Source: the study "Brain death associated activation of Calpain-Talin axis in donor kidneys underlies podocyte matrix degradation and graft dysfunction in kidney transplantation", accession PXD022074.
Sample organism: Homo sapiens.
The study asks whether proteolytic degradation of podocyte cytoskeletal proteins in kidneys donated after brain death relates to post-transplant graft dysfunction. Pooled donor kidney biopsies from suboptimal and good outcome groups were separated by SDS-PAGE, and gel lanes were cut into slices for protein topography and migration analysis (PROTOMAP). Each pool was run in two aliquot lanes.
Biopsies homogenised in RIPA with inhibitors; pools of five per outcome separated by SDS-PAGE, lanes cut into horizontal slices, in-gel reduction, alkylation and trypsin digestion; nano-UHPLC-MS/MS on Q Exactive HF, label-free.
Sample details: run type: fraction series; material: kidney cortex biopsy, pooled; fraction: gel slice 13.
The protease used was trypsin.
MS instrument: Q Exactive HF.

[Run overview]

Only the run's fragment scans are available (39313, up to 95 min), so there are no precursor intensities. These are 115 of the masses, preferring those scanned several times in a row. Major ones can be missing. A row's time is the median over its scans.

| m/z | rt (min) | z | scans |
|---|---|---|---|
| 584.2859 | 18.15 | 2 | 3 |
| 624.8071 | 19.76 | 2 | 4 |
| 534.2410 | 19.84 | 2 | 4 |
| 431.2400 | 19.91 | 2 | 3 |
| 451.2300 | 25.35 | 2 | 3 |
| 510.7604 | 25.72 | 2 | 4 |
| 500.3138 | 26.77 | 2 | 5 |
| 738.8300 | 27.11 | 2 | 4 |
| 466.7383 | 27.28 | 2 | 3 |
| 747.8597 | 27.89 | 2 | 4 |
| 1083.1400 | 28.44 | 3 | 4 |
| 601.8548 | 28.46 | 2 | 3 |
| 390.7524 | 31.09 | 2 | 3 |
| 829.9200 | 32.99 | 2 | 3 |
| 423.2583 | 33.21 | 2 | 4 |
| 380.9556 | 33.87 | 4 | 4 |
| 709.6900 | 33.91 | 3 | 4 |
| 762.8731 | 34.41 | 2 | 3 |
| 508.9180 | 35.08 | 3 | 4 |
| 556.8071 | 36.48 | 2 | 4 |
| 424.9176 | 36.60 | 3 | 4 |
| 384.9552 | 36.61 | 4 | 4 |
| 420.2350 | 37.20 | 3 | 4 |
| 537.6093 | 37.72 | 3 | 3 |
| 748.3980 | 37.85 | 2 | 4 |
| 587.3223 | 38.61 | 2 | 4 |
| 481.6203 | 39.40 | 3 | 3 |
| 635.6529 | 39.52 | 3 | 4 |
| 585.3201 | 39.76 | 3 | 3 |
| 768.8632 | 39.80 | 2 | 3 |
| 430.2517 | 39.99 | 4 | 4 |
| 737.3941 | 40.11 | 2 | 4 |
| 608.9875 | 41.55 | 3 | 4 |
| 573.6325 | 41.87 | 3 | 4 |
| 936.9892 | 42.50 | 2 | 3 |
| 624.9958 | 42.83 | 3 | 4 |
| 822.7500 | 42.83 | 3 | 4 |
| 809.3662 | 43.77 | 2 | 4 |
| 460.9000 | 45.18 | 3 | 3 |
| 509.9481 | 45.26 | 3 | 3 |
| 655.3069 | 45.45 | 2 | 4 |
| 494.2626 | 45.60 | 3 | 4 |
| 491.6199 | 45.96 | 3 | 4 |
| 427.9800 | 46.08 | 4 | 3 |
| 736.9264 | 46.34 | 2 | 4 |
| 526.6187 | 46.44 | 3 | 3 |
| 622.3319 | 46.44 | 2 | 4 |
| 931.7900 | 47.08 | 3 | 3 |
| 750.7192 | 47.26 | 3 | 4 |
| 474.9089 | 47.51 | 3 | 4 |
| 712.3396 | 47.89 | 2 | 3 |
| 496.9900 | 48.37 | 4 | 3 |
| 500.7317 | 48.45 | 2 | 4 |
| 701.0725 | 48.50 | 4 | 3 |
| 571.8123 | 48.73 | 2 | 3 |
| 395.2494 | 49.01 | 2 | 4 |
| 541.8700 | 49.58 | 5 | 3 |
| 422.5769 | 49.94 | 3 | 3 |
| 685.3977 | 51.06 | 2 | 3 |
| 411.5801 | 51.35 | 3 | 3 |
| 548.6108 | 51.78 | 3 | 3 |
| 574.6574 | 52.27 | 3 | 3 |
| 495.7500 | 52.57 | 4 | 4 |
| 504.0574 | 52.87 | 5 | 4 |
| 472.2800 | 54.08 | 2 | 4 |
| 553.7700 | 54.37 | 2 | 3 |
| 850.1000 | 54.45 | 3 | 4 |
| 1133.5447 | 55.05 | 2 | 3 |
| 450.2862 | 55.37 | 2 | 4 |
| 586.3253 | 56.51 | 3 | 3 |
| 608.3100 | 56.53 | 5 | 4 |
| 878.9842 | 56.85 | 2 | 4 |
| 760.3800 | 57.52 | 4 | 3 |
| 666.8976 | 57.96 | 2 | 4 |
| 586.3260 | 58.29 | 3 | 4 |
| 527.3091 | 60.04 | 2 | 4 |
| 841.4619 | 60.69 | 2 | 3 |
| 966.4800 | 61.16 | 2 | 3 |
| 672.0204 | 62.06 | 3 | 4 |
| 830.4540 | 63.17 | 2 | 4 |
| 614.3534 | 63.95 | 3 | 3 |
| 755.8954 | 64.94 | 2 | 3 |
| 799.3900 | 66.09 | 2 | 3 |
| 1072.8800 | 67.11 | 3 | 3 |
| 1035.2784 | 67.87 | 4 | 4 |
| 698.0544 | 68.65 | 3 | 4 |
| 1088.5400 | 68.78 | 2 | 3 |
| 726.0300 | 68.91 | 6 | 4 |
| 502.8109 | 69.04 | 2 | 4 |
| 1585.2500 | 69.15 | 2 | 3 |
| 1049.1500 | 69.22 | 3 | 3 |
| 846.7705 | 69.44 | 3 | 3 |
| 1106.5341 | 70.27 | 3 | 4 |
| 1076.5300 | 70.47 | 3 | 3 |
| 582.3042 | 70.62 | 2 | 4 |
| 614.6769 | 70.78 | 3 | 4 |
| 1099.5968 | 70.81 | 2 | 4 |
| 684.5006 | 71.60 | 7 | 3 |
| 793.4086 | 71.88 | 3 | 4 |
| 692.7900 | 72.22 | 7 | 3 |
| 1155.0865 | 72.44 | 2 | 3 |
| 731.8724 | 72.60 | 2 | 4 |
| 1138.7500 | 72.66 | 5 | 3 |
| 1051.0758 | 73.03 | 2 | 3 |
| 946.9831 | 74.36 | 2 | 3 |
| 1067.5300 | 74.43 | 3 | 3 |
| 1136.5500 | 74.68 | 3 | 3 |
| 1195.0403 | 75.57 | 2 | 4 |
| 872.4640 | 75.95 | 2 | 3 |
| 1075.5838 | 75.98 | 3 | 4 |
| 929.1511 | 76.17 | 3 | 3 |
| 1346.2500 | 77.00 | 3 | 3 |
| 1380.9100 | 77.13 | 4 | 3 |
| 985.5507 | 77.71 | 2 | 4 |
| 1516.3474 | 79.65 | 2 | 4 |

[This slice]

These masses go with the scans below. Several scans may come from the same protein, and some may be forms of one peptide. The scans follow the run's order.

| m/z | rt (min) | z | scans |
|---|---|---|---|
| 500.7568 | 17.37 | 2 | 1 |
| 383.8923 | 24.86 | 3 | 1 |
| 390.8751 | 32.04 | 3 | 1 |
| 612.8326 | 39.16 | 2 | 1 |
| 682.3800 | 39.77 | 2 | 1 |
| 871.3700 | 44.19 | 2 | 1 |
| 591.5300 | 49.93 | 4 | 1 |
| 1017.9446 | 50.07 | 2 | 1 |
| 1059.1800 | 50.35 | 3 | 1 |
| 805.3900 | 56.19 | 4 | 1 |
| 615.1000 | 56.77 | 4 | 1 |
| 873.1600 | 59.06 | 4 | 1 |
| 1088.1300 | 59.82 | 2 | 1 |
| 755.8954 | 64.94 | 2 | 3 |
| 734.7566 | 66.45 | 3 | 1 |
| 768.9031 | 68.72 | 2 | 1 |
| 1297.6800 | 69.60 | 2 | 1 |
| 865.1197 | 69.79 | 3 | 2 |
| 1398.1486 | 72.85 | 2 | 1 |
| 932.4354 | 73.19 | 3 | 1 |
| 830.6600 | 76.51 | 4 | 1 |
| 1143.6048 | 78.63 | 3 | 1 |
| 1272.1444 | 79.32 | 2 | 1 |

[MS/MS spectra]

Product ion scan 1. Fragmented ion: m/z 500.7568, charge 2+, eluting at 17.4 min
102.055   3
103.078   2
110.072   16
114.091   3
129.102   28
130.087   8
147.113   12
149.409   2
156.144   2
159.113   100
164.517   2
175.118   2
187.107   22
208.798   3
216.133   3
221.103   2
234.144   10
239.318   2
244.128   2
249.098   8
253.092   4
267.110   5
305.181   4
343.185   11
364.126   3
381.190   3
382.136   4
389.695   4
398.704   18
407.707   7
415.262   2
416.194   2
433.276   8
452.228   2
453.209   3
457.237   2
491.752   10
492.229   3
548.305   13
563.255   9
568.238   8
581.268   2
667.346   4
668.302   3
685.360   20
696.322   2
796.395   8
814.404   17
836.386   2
ID: SVEHDKASK [very strong]
Protein: 26S proteasome non-ATPase regulatory subunit 5 (PSMD5, Q16401)
Labelled peaks: 102.055 (Imm-E), 110.072 (Imm-H), 129.102 (y1-H2O), 130.087 (y1-NH3), 147.113 (y1), 159.113 (a2), 187.107 (b2), 216.133 (y2-H2O), 234.144 (y2), 244.128 (int DK), 249.098 (int EH-H2O), 253.092 (int HD), 267.110 (int EH), 305.181 (y3), 343.185 (y6^2), 364.126 (int EHD-H2O), 381.190 (int HDK), 382.136 (int EHD), 398.704 (y7-H2O^2), 407.707 (y7^2), 415.262 (y4-H2O), 433.276 (y4), 452.228 (int HDKA), 453.209 (b4), 457.237 (y8^2), 491.752 (precursor-H2O^2), 548.305 (y5), 568.238 (b5), 667.346 (y6-H2O), 685.360 (y6), 696.322 (b6), 796.395 (y7-H2O), 814.404 (y7), 836.386 (b8-H2O)

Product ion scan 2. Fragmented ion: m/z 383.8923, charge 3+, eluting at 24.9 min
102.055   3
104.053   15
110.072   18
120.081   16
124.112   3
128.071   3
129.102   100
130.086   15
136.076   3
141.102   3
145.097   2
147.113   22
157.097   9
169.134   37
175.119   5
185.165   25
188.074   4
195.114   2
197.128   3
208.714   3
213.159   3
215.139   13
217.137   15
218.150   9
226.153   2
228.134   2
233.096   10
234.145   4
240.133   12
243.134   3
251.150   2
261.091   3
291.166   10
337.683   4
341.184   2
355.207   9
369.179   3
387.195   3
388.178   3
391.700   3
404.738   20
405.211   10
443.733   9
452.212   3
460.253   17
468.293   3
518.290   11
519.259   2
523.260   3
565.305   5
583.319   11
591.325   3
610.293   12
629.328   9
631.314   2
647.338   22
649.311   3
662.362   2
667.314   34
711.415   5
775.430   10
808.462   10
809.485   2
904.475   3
ID: VIEPKDIHAK [very strong]
Protein: Methanethiol oxidase (SELENBP1, Q13228)
Labelled peaks: 102.055 (Imm-E), 110.072 (Imm-H), 129.102 (y1-H2O), 130.086 (y1-NH3), 147.113 (y1), 185.165 (a2), 213.159 (b2), 218.150 (y2), 341.184 (int PKD), 355.207 (y3), 404.738 (y7^2), 460.253 (y8-H2O^2), 468.293 (y4), 565.305 (y5-H2O), 583.319 (y5), 591.325 (int PKDIH), 662.362 (int PKDIHA), 711.415 (y6), 808.462 (y7)

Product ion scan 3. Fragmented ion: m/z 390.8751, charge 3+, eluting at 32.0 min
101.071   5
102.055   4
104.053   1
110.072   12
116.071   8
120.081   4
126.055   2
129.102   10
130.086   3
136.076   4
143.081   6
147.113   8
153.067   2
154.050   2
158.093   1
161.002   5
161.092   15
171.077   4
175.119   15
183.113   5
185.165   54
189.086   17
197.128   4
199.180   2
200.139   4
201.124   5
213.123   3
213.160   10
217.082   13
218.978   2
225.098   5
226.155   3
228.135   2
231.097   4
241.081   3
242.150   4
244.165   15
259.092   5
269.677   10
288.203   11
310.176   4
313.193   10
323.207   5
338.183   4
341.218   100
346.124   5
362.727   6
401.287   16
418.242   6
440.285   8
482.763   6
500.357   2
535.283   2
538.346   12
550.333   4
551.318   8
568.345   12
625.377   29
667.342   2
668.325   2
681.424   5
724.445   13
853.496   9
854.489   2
ID: TSEEVSHILR [very strong]
Protein: D-2-hydroxyglutarate dehydrogenase, mitochondrial (D2HGDH, Q8N465)
Labelled peaks: 102.055 (Imm-E), 110.072 (Imm-H), 158.093 (y1-NH3), 161.092 (a2), 171.077 (b2-H2O), 175.119 (y1), 189.086 (b2), 269.677 (y4^2), 288.203 (y2), 313.193 (y5^2), 338.183 (int SHI), 346.124 (int SEE), 362.727 (y6^2), 401.287 (y3), 418.242 (y7-H2O^2), 482.763 (y8-H2O^2), 535.283 (y9^2), 538.346 (y4), 625.377 (y5), 724.445 (y6), 853.496 (y7)
Looks chimeric with: VIQVPPK, charge 2, m/z 390.75; its peaks: 147.113 (y1), 213.160 (b2), 244.165 (y2), 341.218 (b3), 440.285 (b4), 568.345 (y5), 681.424 (y6)

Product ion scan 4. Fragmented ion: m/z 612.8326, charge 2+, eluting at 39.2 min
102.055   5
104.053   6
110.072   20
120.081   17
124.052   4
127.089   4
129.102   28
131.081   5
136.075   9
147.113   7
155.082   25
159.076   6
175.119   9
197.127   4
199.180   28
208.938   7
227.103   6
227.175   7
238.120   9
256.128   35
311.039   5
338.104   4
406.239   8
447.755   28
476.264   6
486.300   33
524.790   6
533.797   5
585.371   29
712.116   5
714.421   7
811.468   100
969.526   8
ID: SAPGTPEVPLTR [very strong]
Protein: D-2-hydroxyglutarate dehydrogenase, mitochondrial (D2HGDH, Q8N465)
Labelled peaks: 102.055 (Imm-E), 131.081 (a2), 155.082 (int PG), 159.076 (b2), 175.119 (y1), 197.127 (int VP), 227.103 (int PE), 238.120 (b3-H2O), 256.128 (b3), 406.239 (y7^2), 447.755 (y8-H2O^2), 476.264 (y9-H2O^2), 486.300 (y4), 524.790 (y10-H2O^2), 533.797 (y10^2), 585.371 (y5), 714.421 (y6), 811.468 (y7), 969.526 (y9)

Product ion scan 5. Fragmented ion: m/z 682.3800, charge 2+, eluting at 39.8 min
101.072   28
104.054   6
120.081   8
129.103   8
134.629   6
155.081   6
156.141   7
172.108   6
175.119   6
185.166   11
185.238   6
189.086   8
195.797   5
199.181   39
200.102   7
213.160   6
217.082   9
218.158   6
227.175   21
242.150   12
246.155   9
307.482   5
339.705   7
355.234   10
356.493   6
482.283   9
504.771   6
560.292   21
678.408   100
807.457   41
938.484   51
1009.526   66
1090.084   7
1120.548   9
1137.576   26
ID: LLQAMEPVHVAR [very strong]
Protein: 26S proteasome non-ATPase regulatory subunit 5 (PSMD5, Q16401)
Labelled peaks: 101.072 (Imm-Q), 104.054 (Imm-M), 172.108 (int QA-CO), 175.119 (y1), 199.181 (a2), 200.102 (int QA), 227.175 (b2), 242.150 (int LQ), 246.155 (y2), 339.705 (y6^2), 355.234 (b3), 482.283 (y4), 560.292 (y10-H2O^2), 678.408 (y6), 807.457 (y7), 938.484 (y8), 1009.526 (y9), 1120.548 (y10-NH3), 1137.576 (y10)

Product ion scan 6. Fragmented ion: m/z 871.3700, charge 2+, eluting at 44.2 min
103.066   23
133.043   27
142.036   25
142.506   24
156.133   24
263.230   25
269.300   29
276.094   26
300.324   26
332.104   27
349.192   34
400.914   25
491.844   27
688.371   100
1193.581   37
ID: C[Carbamidomethyl]GNC[Carbamidomethyl]GPGYSTPLEAMK [strong]
Protein: Methanethiol oxidase (SELENBP1, Q13228)
Labelled peaks: 133.043 (a1), 332.104 (b3), 349.192 (y3), 688.371 (y6), 1193.581 (y11)

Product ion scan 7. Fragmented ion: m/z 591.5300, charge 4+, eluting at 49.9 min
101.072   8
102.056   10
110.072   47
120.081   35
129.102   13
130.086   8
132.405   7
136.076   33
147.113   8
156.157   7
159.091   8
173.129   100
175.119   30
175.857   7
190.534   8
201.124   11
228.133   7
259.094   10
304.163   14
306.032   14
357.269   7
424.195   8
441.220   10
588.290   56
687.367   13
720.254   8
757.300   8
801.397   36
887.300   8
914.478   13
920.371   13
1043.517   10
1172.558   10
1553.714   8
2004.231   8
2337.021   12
ID: TVMAHGC[Carbamidomethyl]YLSAEELNVFHER [very strong]
Protein: Guanine deaminase (GDA, Q9Y2T3)
Labelled peaks: 102.056 (Imm-E), 110.072 (Imm-H), 120.081 (Imm-F), 136.076 (Imm-Y), 173.129 (a2), 175.119 (y1), 201.124 (b2), 228.133 (int LN), 259.094 (int EE), 304.163 (y2), 424.195 (y3-NH3), 441.220 (y3), 588.290 (y4), 687.367 (y5), 757.300 (b7), 801.397 (y6), 914.478 (y7), 920.371 (b8), 1043.517 (y8), 1172.558 (y9)

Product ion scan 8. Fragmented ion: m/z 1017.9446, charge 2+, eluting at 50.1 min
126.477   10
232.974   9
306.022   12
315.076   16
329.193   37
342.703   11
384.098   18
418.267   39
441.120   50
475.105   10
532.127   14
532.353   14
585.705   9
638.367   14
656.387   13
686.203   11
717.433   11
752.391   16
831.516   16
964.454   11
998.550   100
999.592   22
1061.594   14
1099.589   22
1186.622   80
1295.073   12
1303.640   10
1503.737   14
ID: C[Carbamidomethyl]GN[Ammonia-loss]C[Carbamidomethyl]GPGYSTPLEAMKGPR [weak]
Protein: Methanethiol oxidase (SELENBP1, Q13228), if the peptide is right
Labelled peaks: 315.076 (b3), 329.193 (y3), 475.105 (b4), 532.127 (b5), 686.203 (b7), 752.391 (y14^2), 998.550 (y9), 1099.589 (y10), 1186.622 (y11)

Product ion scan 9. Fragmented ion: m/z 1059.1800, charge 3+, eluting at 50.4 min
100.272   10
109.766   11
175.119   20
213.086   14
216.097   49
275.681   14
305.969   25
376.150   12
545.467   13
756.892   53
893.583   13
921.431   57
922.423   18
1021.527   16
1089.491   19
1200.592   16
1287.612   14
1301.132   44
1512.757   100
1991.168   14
ID: NTGTEAPDYLATVDVDPKSPQYC[Carbamidomethyl]QVIHR isolated at M+1 [strong]
Protein: Methanethiol oxidase (SELENBP1, Q13228)
Labelled peaks: 175.119 (y1), 213.086 (int PD), 216.097 (b2), 376.150 (int PDY), 756.892 (y12^2), 1021.527 (y17^2), 1200.592 (y9), 1287.612 (y10), 1301.132 (y22^2), 1512.757 (y12)

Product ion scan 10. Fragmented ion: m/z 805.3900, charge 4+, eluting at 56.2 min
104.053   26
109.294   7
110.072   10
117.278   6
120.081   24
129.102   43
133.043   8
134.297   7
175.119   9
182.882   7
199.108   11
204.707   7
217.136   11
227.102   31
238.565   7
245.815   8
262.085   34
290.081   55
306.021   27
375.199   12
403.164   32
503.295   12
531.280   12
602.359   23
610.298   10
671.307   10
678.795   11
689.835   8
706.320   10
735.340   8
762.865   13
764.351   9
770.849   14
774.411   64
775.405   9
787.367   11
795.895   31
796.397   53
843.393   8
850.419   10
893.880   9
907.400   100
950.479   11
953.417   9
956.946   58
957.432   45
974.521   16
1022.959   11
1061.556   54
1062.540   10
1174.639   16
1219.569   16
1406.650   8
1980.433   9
ID: C[Carbamidomethyl]ELAFLHTSHC[Carbamidomethyl]LASGEVMISSLGDVKGNGK isolated at M+1 [strong]
Protein: Methanethiol oxidase (SELENBP1, Q13228)
Labelled peaks: 104.053 (Imm-M), 110.072 (Imm-H), 120.081 (Imm-F), 129.102 (y1-H2O), 133.043 (a1), 262.085 (a2), 290.081 (b2), 375.199 (y4), 403.164 (b3), 503.295 (y5), 531.280 (y11^2), 602.359 (y6), 678.795 (b11^2), 735.340 (b12^2), 770.849 (b13^2), 774.411 (y8), 907.400 (b16^2), 956.946 (b17^2), 974.521 (y10), 1061.556 (y11), 1174.639 (y12)

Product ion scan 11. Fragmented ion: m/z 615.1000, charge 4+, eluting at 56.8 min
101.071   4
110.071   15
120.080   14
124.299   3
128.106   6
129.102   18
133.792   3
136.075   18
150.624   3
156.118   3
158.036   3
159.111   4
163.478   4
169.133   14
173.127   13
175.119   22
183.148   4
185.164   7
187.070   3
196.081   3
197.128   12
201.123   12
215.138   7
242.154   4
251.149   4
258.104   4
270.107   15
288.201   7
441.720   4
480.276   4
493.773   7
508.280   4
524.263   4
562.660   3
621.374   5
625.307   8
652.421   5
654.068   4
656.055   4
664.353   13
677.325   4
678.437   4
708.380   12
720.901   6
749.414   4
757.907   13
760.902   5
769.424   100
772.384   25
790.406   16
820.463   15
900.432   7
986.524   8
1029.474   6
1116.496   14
ID: ALHSVLQAVPLNELRQQAAELR isolated at M+1 [strong]
Protein: 26S proteasome non-ATPase regulatory subunit 5 (PSMD5, Q16401)
Labelled peaks: 101.071 (Imm-Q), 110.071 (Imm-H), 175.119 (y1), 288.201 (y2), 508.280 (b5), 621.374 (b6), 664.353 (y11^2), 720.901 (y12^2), 760.902 (y13-NH3^2), 769.424 (y13^2), 820.463 (b8)

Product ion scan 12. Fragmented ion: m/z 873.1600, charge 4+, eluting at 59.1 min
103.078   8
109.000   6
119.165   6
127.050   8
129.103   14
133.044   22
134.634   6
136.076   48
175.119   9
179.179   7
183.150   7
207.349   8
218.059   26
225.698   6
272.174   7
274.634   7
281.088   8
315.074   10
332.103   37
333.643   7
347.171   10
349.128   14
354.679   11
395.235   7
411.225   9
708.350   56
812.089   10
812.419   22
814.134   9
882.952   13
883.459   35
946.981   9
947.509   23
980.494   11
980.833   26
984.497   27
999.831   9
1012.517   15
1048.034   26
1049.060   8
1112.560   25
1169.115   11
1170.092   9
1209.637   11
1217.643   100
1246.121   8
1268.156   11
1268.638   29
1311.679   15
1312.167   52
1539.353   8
ID: C[Carbamidomethyl]GNC[Carbamidomethyl]GPGYSTPLEAMKGPREEIVYLPC[Carbamidomethyl]IYR isolated at M+2 [strong] or C[Carbamidomethyl]GN[Deamidated]C[Carbamidomethyl]GPGYSTPLEAMKGPREEIVYLPC[Carbamidomethyl]IYR isolated at M+1 [very weak]
Deamidation and a 13C precursor both add about 1 Da.
Protein: Methanethiol oxidase (SELENBP1, Q13228)
Labelled peaks (first sequence): 133.044 (a1), 136.076 (Imm-Y), 175.119 (y1), 218.059 (b2), 315.074 (b3-NH3), 332.103 (b3), 354.679 (y5^2), 411.225 (y6^2), 708.350 (y5), 812.089 (y20^3), 812.419 (y20^3 M+1), 882.952 (y14^2), 883.459 (y14^2 M+1), 980.494 (y25^3), 980.833 (y25^3 M+1), 984.497 (y7), 1012.517 (y16^2), 1048.034 (y17^2), 1112.560 (y18^2), 1169.115 (y19^2), 1217.643 (y20^2), 1268.156 (y21^2), 1311.679 (y22^2)

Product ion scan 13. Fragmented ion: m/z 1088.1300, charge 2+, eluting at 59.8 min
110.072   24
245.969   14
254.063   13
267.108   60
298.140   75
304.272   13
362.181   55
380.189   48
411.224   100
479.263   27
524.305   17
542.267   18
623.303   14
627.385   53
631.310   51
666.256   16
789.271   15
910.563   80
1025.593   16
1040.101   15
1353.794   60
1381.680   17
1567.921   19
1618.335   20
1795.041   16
ID: HEIVQTLSLKDGLIPLEIR isolated at M+1 [strong]
Protein: Methanethiol oxidase (SELENBP1, Q13228)
Labelled peaks: 110.072 (Imm-H), 267.108 (b2), 362.181 (b3-H2O), 380.189 (b3), 479.263 (b4), 627.385 (y5), 910.563 (y8), 1025.593 (y9), 1353.794 (y12), 1567.921 (y14), 1795.041 (y16)

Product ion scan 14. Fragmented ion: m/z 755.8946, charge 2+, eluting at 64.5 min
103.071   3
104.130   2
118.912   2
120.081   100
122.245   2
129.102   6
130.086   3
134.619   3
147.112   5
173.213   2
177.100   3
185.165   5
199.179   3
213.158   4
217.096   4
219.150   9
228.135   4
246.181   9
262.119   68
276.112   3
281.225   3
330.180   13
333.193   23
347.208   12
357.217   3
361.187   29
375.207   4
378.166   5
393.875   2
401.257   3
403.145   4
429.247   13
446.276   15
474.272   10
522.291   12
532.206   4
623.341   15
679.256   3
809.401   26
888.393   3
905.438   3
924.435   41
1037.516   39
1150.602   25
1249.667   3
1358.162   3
ID: GGFVLLDGETFEVK [very strong]
Protein: Methanethiol oxidase (SELENBP1, Q13228)
Labelled peaks: 120.081 (Imm-F), 129.102 (y1-H2O), 130.086 (y1-NH3), 147.112 (y1), 185.165 (int VL-CO), 213.158 (int VL), 246.181 (y2), 262.119 (b3), 333.193 (a4), 357.217 (y3-H2O), 361.187 (b4), 378.166 (int ETF), 403.145 (int DGET), 446.276 (a5), 474.272 (b5), 522.291 (y4), 623.341 (y5), 809.401 (y7), 924.435 (y8), 1037.516 (y9), 1150.602 (y10), 1249.667 (y11)

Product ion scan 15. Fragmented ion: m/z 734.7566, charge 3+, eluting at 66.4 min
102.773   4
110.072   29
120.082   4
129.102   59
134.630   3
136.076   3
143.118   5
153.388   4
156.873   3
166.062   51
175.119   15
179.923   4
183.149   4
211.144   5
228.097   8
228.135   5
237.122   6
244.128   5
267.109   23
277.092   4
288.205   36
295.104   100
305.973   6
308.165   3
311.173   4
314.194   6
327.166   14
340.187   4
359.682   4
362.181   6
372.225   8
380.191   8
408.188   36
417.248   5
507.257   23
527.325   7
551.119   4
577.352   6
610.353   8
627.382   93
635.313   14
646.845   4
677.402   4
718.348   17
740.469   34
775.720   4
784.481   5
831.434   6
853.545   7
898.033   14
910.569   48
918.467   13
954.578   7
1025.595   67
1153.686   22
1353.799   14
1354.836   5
ID: [Formyl]-HEIVQTLSLKDGLIPLEIR [strong]
Protein: Methanethiol oxidase (SELENBP1, Q13228)
Labelled peaks: 110.072 (Imm-H), 166.062 (b1), 175.119 (y1), 183.149 (int IP-CO), 211.144 (int IP), 228.135 (int VQ), 244.128 (int KD), 267.109 (a2), 277.092 (b2-H2O), 288.205 (y2), 295.104 (b2), 314.194 (y5^2), 340.187 (int PLE), 359.682 (b6-H2O^2), 380.191 (a3), 408.188 (b3), 417.248 (y3), 507.257 (b4), 577.352 (y10^2), 610.353 (y5-NH3), 627.382 (y5), 635.313 (b5), 646.845 (b11^2), 677.402 (y12^2), 718.348 (b6-H2O), 740.469 (y6), 784.481 (y14^2), 831.434 (b7-H2O), 853.545 (y7), 898.033 (y16^2), 910.569 (y8), 918.467 (b8-H2O), 954.578 (y17^2), 1025.595 (y9), 1153.686 (y10), 1353.799 (y12)

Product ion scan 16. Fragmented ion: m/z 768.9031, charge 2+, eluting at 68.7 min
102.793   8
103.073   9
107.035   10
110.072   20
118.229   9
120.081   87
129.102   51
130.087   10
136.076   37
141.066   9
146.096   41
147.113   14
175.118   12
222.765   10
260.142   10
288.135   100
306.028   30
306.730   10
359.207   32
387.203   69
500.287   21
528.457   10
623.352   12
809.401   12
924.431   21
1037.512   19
Compared with scan 14, this peptide measures about 26.02 Da heavier. Recurring here: that scan's y1, y7, y8 and y9. Moved by the same mass: scan 14's b3 to 288.135, b4 to 387.203, b5 to 500.287.
ID: [Delta:H(2)C(2)]-GGFVLLDGETFEVK [strong]
Protein: Methanethiol oxidase (SELENBP1, Q13228)
Labelled peaks: 120.081 (Imm-F), 129.102 (y1-H2O), 130.087 (y1-NH3), 141.066 (b2), 147.113 (y1), 260.142 (a3), 288.135 (b3), 359.207 (a4), 387.203 (b4), 500.287 (b5), 809.401 (y7), 924.431 (y8), 1037.512 (y9)

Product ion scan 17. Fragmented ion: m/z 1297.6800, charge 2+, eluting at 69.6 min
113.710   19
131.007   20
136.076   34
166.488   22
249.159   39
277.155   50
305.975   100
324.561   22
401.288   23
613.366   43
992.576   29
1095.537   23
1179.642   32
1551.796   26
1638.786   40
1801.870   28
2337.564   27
ID: LYITTSLYSAWDKQFYPDLIR isolated at M+1 [strong]
Protein: Methanethiol oxidase (SELENBP1, Q13228)
Labelled peaks: 136.076 (Imm-Y), 249.159 (a2), 277.155 (b2), 401.288 (y3), 613.366 (y5), 1179.642 (y9), 1551.796 (y12), 1801.870 (y14)

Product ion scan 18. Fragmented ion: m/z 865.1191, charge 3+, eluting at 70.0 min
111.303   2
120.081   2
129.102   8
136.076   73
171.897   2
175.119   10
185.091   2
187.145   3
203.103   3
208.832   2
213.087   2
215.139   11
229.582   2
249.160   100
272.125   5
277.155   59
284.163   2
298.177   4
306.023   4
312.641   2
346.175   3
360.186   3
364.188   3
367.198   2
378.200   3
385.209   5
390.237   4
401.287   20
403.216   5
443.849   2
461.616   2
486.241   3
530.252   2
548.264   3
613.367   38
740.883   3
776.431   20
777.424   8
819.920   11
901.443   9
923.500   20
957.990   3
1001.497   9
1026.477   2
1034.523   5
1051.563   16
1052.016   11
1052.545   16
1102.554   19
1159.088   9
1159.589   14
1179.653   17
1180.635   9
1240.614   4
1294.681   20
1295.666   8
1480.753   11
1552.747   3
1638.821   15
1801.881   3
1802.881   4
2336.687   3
ID: LYITTSLYSAWDKQFYPDLIR [very strong]
Protein: Methanethiol oxidase (SELENBP1, Q13228)
Labelled peaks: 120.081 (Imm-F), 136.076 (Imm-Y), 175.119 (y1), 185.091 (int PD-CO), 187.145 (int IT-CO), 203.103 (int TT), 213.087 (int PD), 215.139 (int IT), 249.160 (a2), 277.155 (b2), 298.177 (y5-H2O^2), 346.175 (int SLY-H2O), 364.188 (int SLY), 378.200 (int YIT), 390.237 (b3), 401.287 (y3), 403.216 (int ITTS), 613.367 (y5), 740.883 (y11^2), 776.431 (y6), 819.920 (y13^2), 901.443 (y14^2), 923.500 (y7), 957.990 (y15^2), 1001.497 (y16^2), 1034.523 (y8-NH3), 1051.563 (y8), 1052.016 (y17^2), 1102.554 (y18^2), 1159.088 (y19^2), 1159.589 (y19^2 M+1), 1179.653 (y9), 1240.614 (y20^2), 1294.681 (y10), 1480.753 (y11), 1638.821 (y13), 1801.881 (y14), 1802.881 (y14 M+1)

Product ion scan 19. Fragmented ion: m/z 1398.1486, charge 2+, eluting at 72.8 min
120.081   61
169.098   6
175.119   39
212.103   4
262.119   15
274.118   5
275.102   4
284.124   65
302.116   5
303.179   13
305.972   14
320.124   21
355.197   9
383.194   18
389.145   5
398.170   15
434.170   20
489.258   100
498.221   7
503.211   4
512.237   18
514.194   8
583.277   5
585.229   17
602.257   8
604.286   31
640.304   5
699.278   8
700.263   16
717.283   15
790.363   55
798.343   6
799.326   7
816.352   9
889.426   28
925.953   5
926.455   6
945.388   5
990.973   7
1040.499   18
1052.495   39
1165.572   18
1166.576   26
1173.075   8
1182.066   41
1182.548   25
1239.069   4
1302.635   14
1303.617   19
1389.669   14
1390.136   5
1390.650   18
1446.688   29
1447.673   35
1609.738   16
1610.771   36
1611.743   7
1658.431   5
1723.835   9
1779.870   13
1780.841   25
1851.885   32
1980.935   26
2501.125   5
ID: DGFNPADVEAGLYGSHLYVWDWQR [very strong]
Protein: Methanethiol oxidase (SELENBP1, Q13228)
Labelled peaks: 120.081 (Imm-F), 169.098 (int PA), 175.119 (y1), 212.103 (int NP), 262.119 (int FN), 284.124 (int PAD), 302.116 (b3-H2O), 303.179 (y2), 320.124 (b3), 383.194 (int PADV), 398.170 (int NPAD), 434.170 (b4), 489.258 (y3), 512.237 (int PADVE), 514.194 (b5-NH3), 585.229 (b6-NH3), 602.257 (b6), 604.286 (y4), 699.278 (b7-H2O), 700.263 (b7-NH3), 717.283 (b7), 790.363 (y5), 798.343 (b8-H2O), 799.326 (b8-NH3), 816.352 (b8), 889.426 (y6), 925.953 (y15^2), 926.455 (y15^2 M+1), 945.388 (b9), 1052.495 (y7), 1165.572 (y8), 1166.576 (y8 M+1), 1302.635 (y9), 1303.617 (y22-NH3^2), 1389.669 (y10), 1446.688 (y11), 1609.738 (y12), 1779.870 (y14)

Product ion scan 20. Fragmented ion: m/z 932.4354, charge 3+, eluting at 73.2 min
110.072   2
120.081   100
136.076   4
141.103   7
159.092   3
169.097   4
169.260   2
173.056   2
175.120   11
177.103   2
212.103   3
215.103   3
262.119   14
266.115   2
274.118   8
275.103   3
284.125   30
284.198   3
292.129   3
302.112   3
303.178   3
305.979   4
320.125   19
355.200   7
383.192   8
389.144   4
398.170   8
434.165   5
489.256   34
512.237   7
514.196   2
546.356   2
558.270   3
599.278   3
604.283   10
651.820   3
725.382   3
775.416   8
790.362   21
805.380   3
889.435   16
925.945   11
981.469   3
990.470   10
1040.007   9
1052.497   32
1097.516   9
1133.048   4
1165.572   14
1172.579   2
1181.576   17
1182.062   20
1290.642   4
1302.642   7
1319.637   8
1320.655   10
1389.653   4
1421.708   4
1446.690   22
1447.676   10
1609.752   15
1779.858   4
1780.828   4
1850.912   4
The same neutral mass as scan 19, in a different charge state and at about the same time. Recurring here: that scan's y7, y8, y9, y10, y11, y12, y14 and y15^2.
ID: DGFNPADVEAGLYGSHLYVWDWQR [very strong]
Protein: Methanethiol oxidase (SELENBP1, Q13228)
Labelled peaks: 110.072 (Imm-H), 120.081 (Imm-F), 136.076 (Imm-Y), 141.103 (int PA-CO), 159.092 (Imm-W), 169.097 (int PA), 173.056 (b2), 175.120 (y1), 212.103 (int NP), 215.103 (int DV), 262.119 (int FN), 284.125 (int PAD), 292.129 (a3), 302.112 (b3-H2O), 303.178 (y2), 320.125 (b3), 383.192 (int PADV), 434.165 (b4), 489.256 (y3), 512.237 (int PADVE), 514.196 (b5-NH3), 604.283 (y4), 651.820 (y9^2), 790.362 (y5), 805.380 (y12^2), 889.435 (y6), 925.945 (y15^2), 981.469 (y16-H2O^2), 990.470 (y16^2), 1040.007 (y17^2), 1052.497 (y7), 1097.516 (y18^2), 1133.048 (y19^2), 1165.572 (y8), 1172.579 (y20-H2O^2), 1181.576 (y20^2), 1302.642 (y9), 1389.653 (y10), 1446.690 (y11), 1609.752 (y12), 1779.858 (y14), 1850.912 (y15)

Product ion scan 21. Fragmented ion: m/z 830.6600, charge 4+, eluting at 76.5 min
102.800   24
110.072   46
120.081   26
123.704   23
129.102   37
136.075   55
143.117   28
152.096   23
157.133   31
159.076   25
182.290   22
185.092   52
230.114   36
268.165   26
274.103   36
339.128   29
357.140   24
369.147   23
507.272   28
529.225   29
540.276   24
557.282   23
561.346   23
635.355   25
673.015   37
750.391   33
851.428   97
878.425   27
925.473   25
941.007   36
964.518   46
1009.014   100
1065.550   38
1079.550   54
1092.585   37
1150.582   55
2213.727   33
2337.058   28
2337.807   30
ID: N[Deamidated]GTTTAC[Carbamidomethyl]YFATIHTDSSLLLADITDKFGQR isolated at M+1 [strong]
Protein: Guanine deaminase (GDA, Q9Y2T3)
Labelled peaks: 110.072 (Imm-H), 120.081 (Imm-F), 136.075 (Imm-Y), 159.076 (int GT), 274.103 (b3), 357.140 (b4-H2O), 507.272 (y4), 529.225 (b6-H2O), 540.276 (y9^2), 635.355 (y5), 673.015 (y18^3), 750.391 (y6), 851.428 (y7), 964.518 (y8), 1009.014 (y18^2), 1065.550 (y19^2), 1079.550 (y9), 1150.582 (y10), 2337.058 (b22-H2O)

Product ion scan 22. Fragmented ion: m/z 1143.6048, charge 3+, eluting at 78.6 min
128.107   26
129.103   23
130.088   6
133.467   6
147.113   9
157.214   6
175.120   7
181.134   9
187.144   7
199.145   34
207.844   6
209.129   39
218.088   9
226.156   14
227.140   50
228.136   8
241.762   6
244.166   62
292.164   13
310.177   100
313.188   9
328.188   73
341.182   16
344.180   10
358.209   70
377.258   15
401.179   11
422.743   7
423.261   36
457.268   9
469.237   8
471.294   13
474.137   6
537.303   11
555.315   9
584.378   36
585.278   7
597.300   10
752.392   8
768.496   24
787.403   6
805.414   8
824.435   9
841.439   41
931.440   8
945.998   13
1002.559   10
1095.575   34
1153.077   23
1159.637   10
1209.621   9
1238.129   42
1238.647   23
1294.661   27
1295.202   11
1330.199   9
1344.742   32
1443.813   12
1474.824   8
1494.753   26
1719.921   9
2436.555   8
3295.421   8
ID: [Acetyl]-LATLGGSQALGLDGEIGNFEVGKEFDAILINPK [strong]
Protein: Guanine deaminase (GDA, Q9Y2T3)
Labelled peaks: 128.107 (a1), 129.103 (y1-H2O), 130.088 (y1-NH3), 147.113 (y1), 199.145 (a2), 209.129 (b2-H2O), 226.156 (y2-H2O), 227.140 (b2), 244.166 (y2), 310.177 (b3-H2O), 313.188 (int QAL), 328.188 (b3), 341.182 (y3-NH3), 358.209 (y3), 423.261 (b4-H2O), 471.294 (y4), 537.303 (b6-H2O), 555.315 (b6), 584.378 (y5), 752.392 (b8-H2O), 768.496 (y7), 841.439 (b9), 945.998 (y17^2), 1002.559 (y18^2), 1095.575 (y20^2), 1153.077 (y21^2), 1159.637 (y10), 1209.621 (y22^2), 1238.129 (y23^2), 1294.661 (y24^2), 1330.199 (y25^2), 1344.742 (y12), 1443.813 (y13), 1494.753 (y29^2), 1719.921 (y15)

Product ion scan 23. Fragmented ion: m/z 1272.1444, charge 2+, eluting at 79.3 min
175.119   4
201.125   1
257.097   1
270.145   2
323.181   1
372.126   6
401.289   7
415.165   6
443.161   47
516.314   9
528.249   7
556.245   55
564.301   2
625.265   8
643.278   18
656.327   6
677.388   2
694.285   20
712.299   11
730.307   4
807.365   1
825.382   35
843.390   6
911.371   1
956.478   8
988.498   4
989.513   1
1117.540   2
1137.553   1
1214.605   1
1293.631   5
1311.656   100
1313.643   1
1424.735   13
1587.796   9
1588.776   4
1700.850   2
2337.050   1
ID: C[Pyro-carbamidomethyl]LDAISSLLYLPPEQQTDDLLR [moderate]
Protein: 26S proteasome non-ATPase regulatory subunit 5 (PSMD5, Q16401), if the peptide is right
Labelled peaks: 175.119 (y1), 201.125 (int IS), 257.097 (b2), 372.126 (b3), 401.289 (y3), 415.165 (a4), 443.161 (b4), 516.314 (y4), 528.249 (a5), 556.245 (b5), 625.265 (b6-H2O), 643.278 (b6), 656.327 (y11^2), 712.299 (b7-H2O), 730.307 (b7), 825.382 (b8-H2O), 843.390 (b8), 956.478 (b9), 988.498 (y8), 1117.540 (y9), 1214.605 (y10), 1293.631 (y11-H2O), 1311.656 (y11), 1424.735 (y12), 1587.796 (y13)

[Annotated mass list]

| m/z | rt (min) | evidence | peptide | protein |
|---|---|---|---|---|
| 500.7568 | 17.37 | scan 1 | SVEHDKASK | PSMD5 |
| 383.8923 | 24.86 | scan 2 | VIEPKDIHAK | SELENBP1 |
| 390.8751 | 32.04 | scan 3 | TSEEVSHILR | D2HGDH |
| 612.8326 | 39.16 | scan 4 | SAPGTPEVPLTR | D2HGDH |
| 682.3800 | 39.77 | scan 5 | LLQAMEPVHVAR | PSMD5 |
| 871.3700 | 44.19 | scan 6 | C[Carbamidomethyl]GNC[Carbamidomethyl]GPGYSTPLEAMK | SELENBP1 |
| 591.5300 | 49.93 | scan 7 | TVMAHGC[Carbamidomethyl]YLSAEELNVFHER | GDA |
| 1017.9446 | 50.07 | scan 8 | C[Carbamidomethyl]GN[Ammonia-loss]C[Carbamidomethyl]GPGYSTPLEAMKGPR (only a guess) | SELENBP1, if the peptide is right |
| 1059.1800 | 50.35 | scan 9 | NTGTEAPDYLATVDVDPKSPQYC[Carbamidomethyl]QVIHR isolated at M+1 | SELENBP1 |
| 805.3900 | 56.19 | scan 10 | C[Carbamidomethyl]ELAFLHTSHC[Carbamidomethyl]LASGEVMISSLGDVKGNGK isolated at M+1 | SELENBP1 |
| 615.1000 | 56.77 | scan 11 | ALHSVLQAVPLNELRQQAAELR isolated at M+1 | PSMD5 |
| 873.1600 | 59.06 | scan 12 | C[Carbamidomethyl]GNC[Carbamidomethyl]GPGYSTPLEAMKGPREEIVYLPC[Carbamidomethyl]IYR isolated at M+2 | SELENBP1 |
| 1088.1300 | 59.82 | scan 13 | HEIVQTLSLKDGLIPLEIR isolated at M+1 | SELENBP1 |
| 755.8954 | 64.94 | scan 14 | GGFVLLDGETFEVK | SELENBP1 |
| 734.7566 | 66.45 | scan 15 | [Formyl]-HEIVQTLSLKDGLIPLEIR | SELENBP1 |
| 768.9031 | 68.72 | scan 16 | [Delta:H(2)C(2)]-GGFVLLDGETFEVK | SELENBP1 |
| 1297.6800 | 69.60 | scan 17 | LYITTSLYSAWDKQFYPDLIR isolated at M+1 | SELENBP1 |
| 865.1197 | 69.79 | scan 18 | LYITTSLYSAWDKQFYPDLIR | SELENBP1 |
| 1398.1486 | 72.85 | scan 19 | DGFNPADVEAGLYGSHLYVWDWQR | SELENBP1 |
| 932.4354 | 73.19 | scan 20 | DGFNPADVEAGLYGSHLYVWDWQR | SELENBP1 |
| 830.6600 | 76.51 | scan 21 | N[Deamidated]GTTTAC[Carbamidomethyl]YFATIHTDSSLLLADITDKFGQR isolated at M+1 | GDA |
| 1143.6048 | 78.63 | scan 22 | [Acetyl]-LATLGGSQALGLDGEIGNFEVGKEFDAILINPK | GDA |
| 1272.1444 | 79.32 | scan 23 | C[Pyro-carbamidomethyl]LDAISSLLYLPPEQQTDDLLR (uncertain) | PSMD5, if the peptide is right |

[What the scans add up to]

- Scans 1, 5 and 11: 3 peptides of 26S proteasome non-ATPase regulatory subunit 5 (PSMD5, Q16401). These scans cover residues 24-45, 71-82 and 445-453 of its 504 residues. Scan 23 may belong here too.
- Scans 2, 6, 9, 10, 12, 13, 14, 15, 16, 17, 18, 19 and 20: 9 peptides of Methanethiol oxidase (SELENBP1, Q13228). These scans cover residues 5-62, 121-174, 212-254 and 399-419 of its 472 residues. Scan 8 may belong here too.
- Scans 3 and 4: 2 peptides of D-2-hydroxyglutarate dehydrogenase, mitochondrial (D2HGDH, Q8N465). These scans cover residues 38-49 and 108-117 of its 521 residues.
- Scans 7, 21 and 22: 3 peptides of Guanine deaminase (GDA, Q9Y2T3). These scans cover residues 134-163, 275-294 and 371-403 of its 454 residues.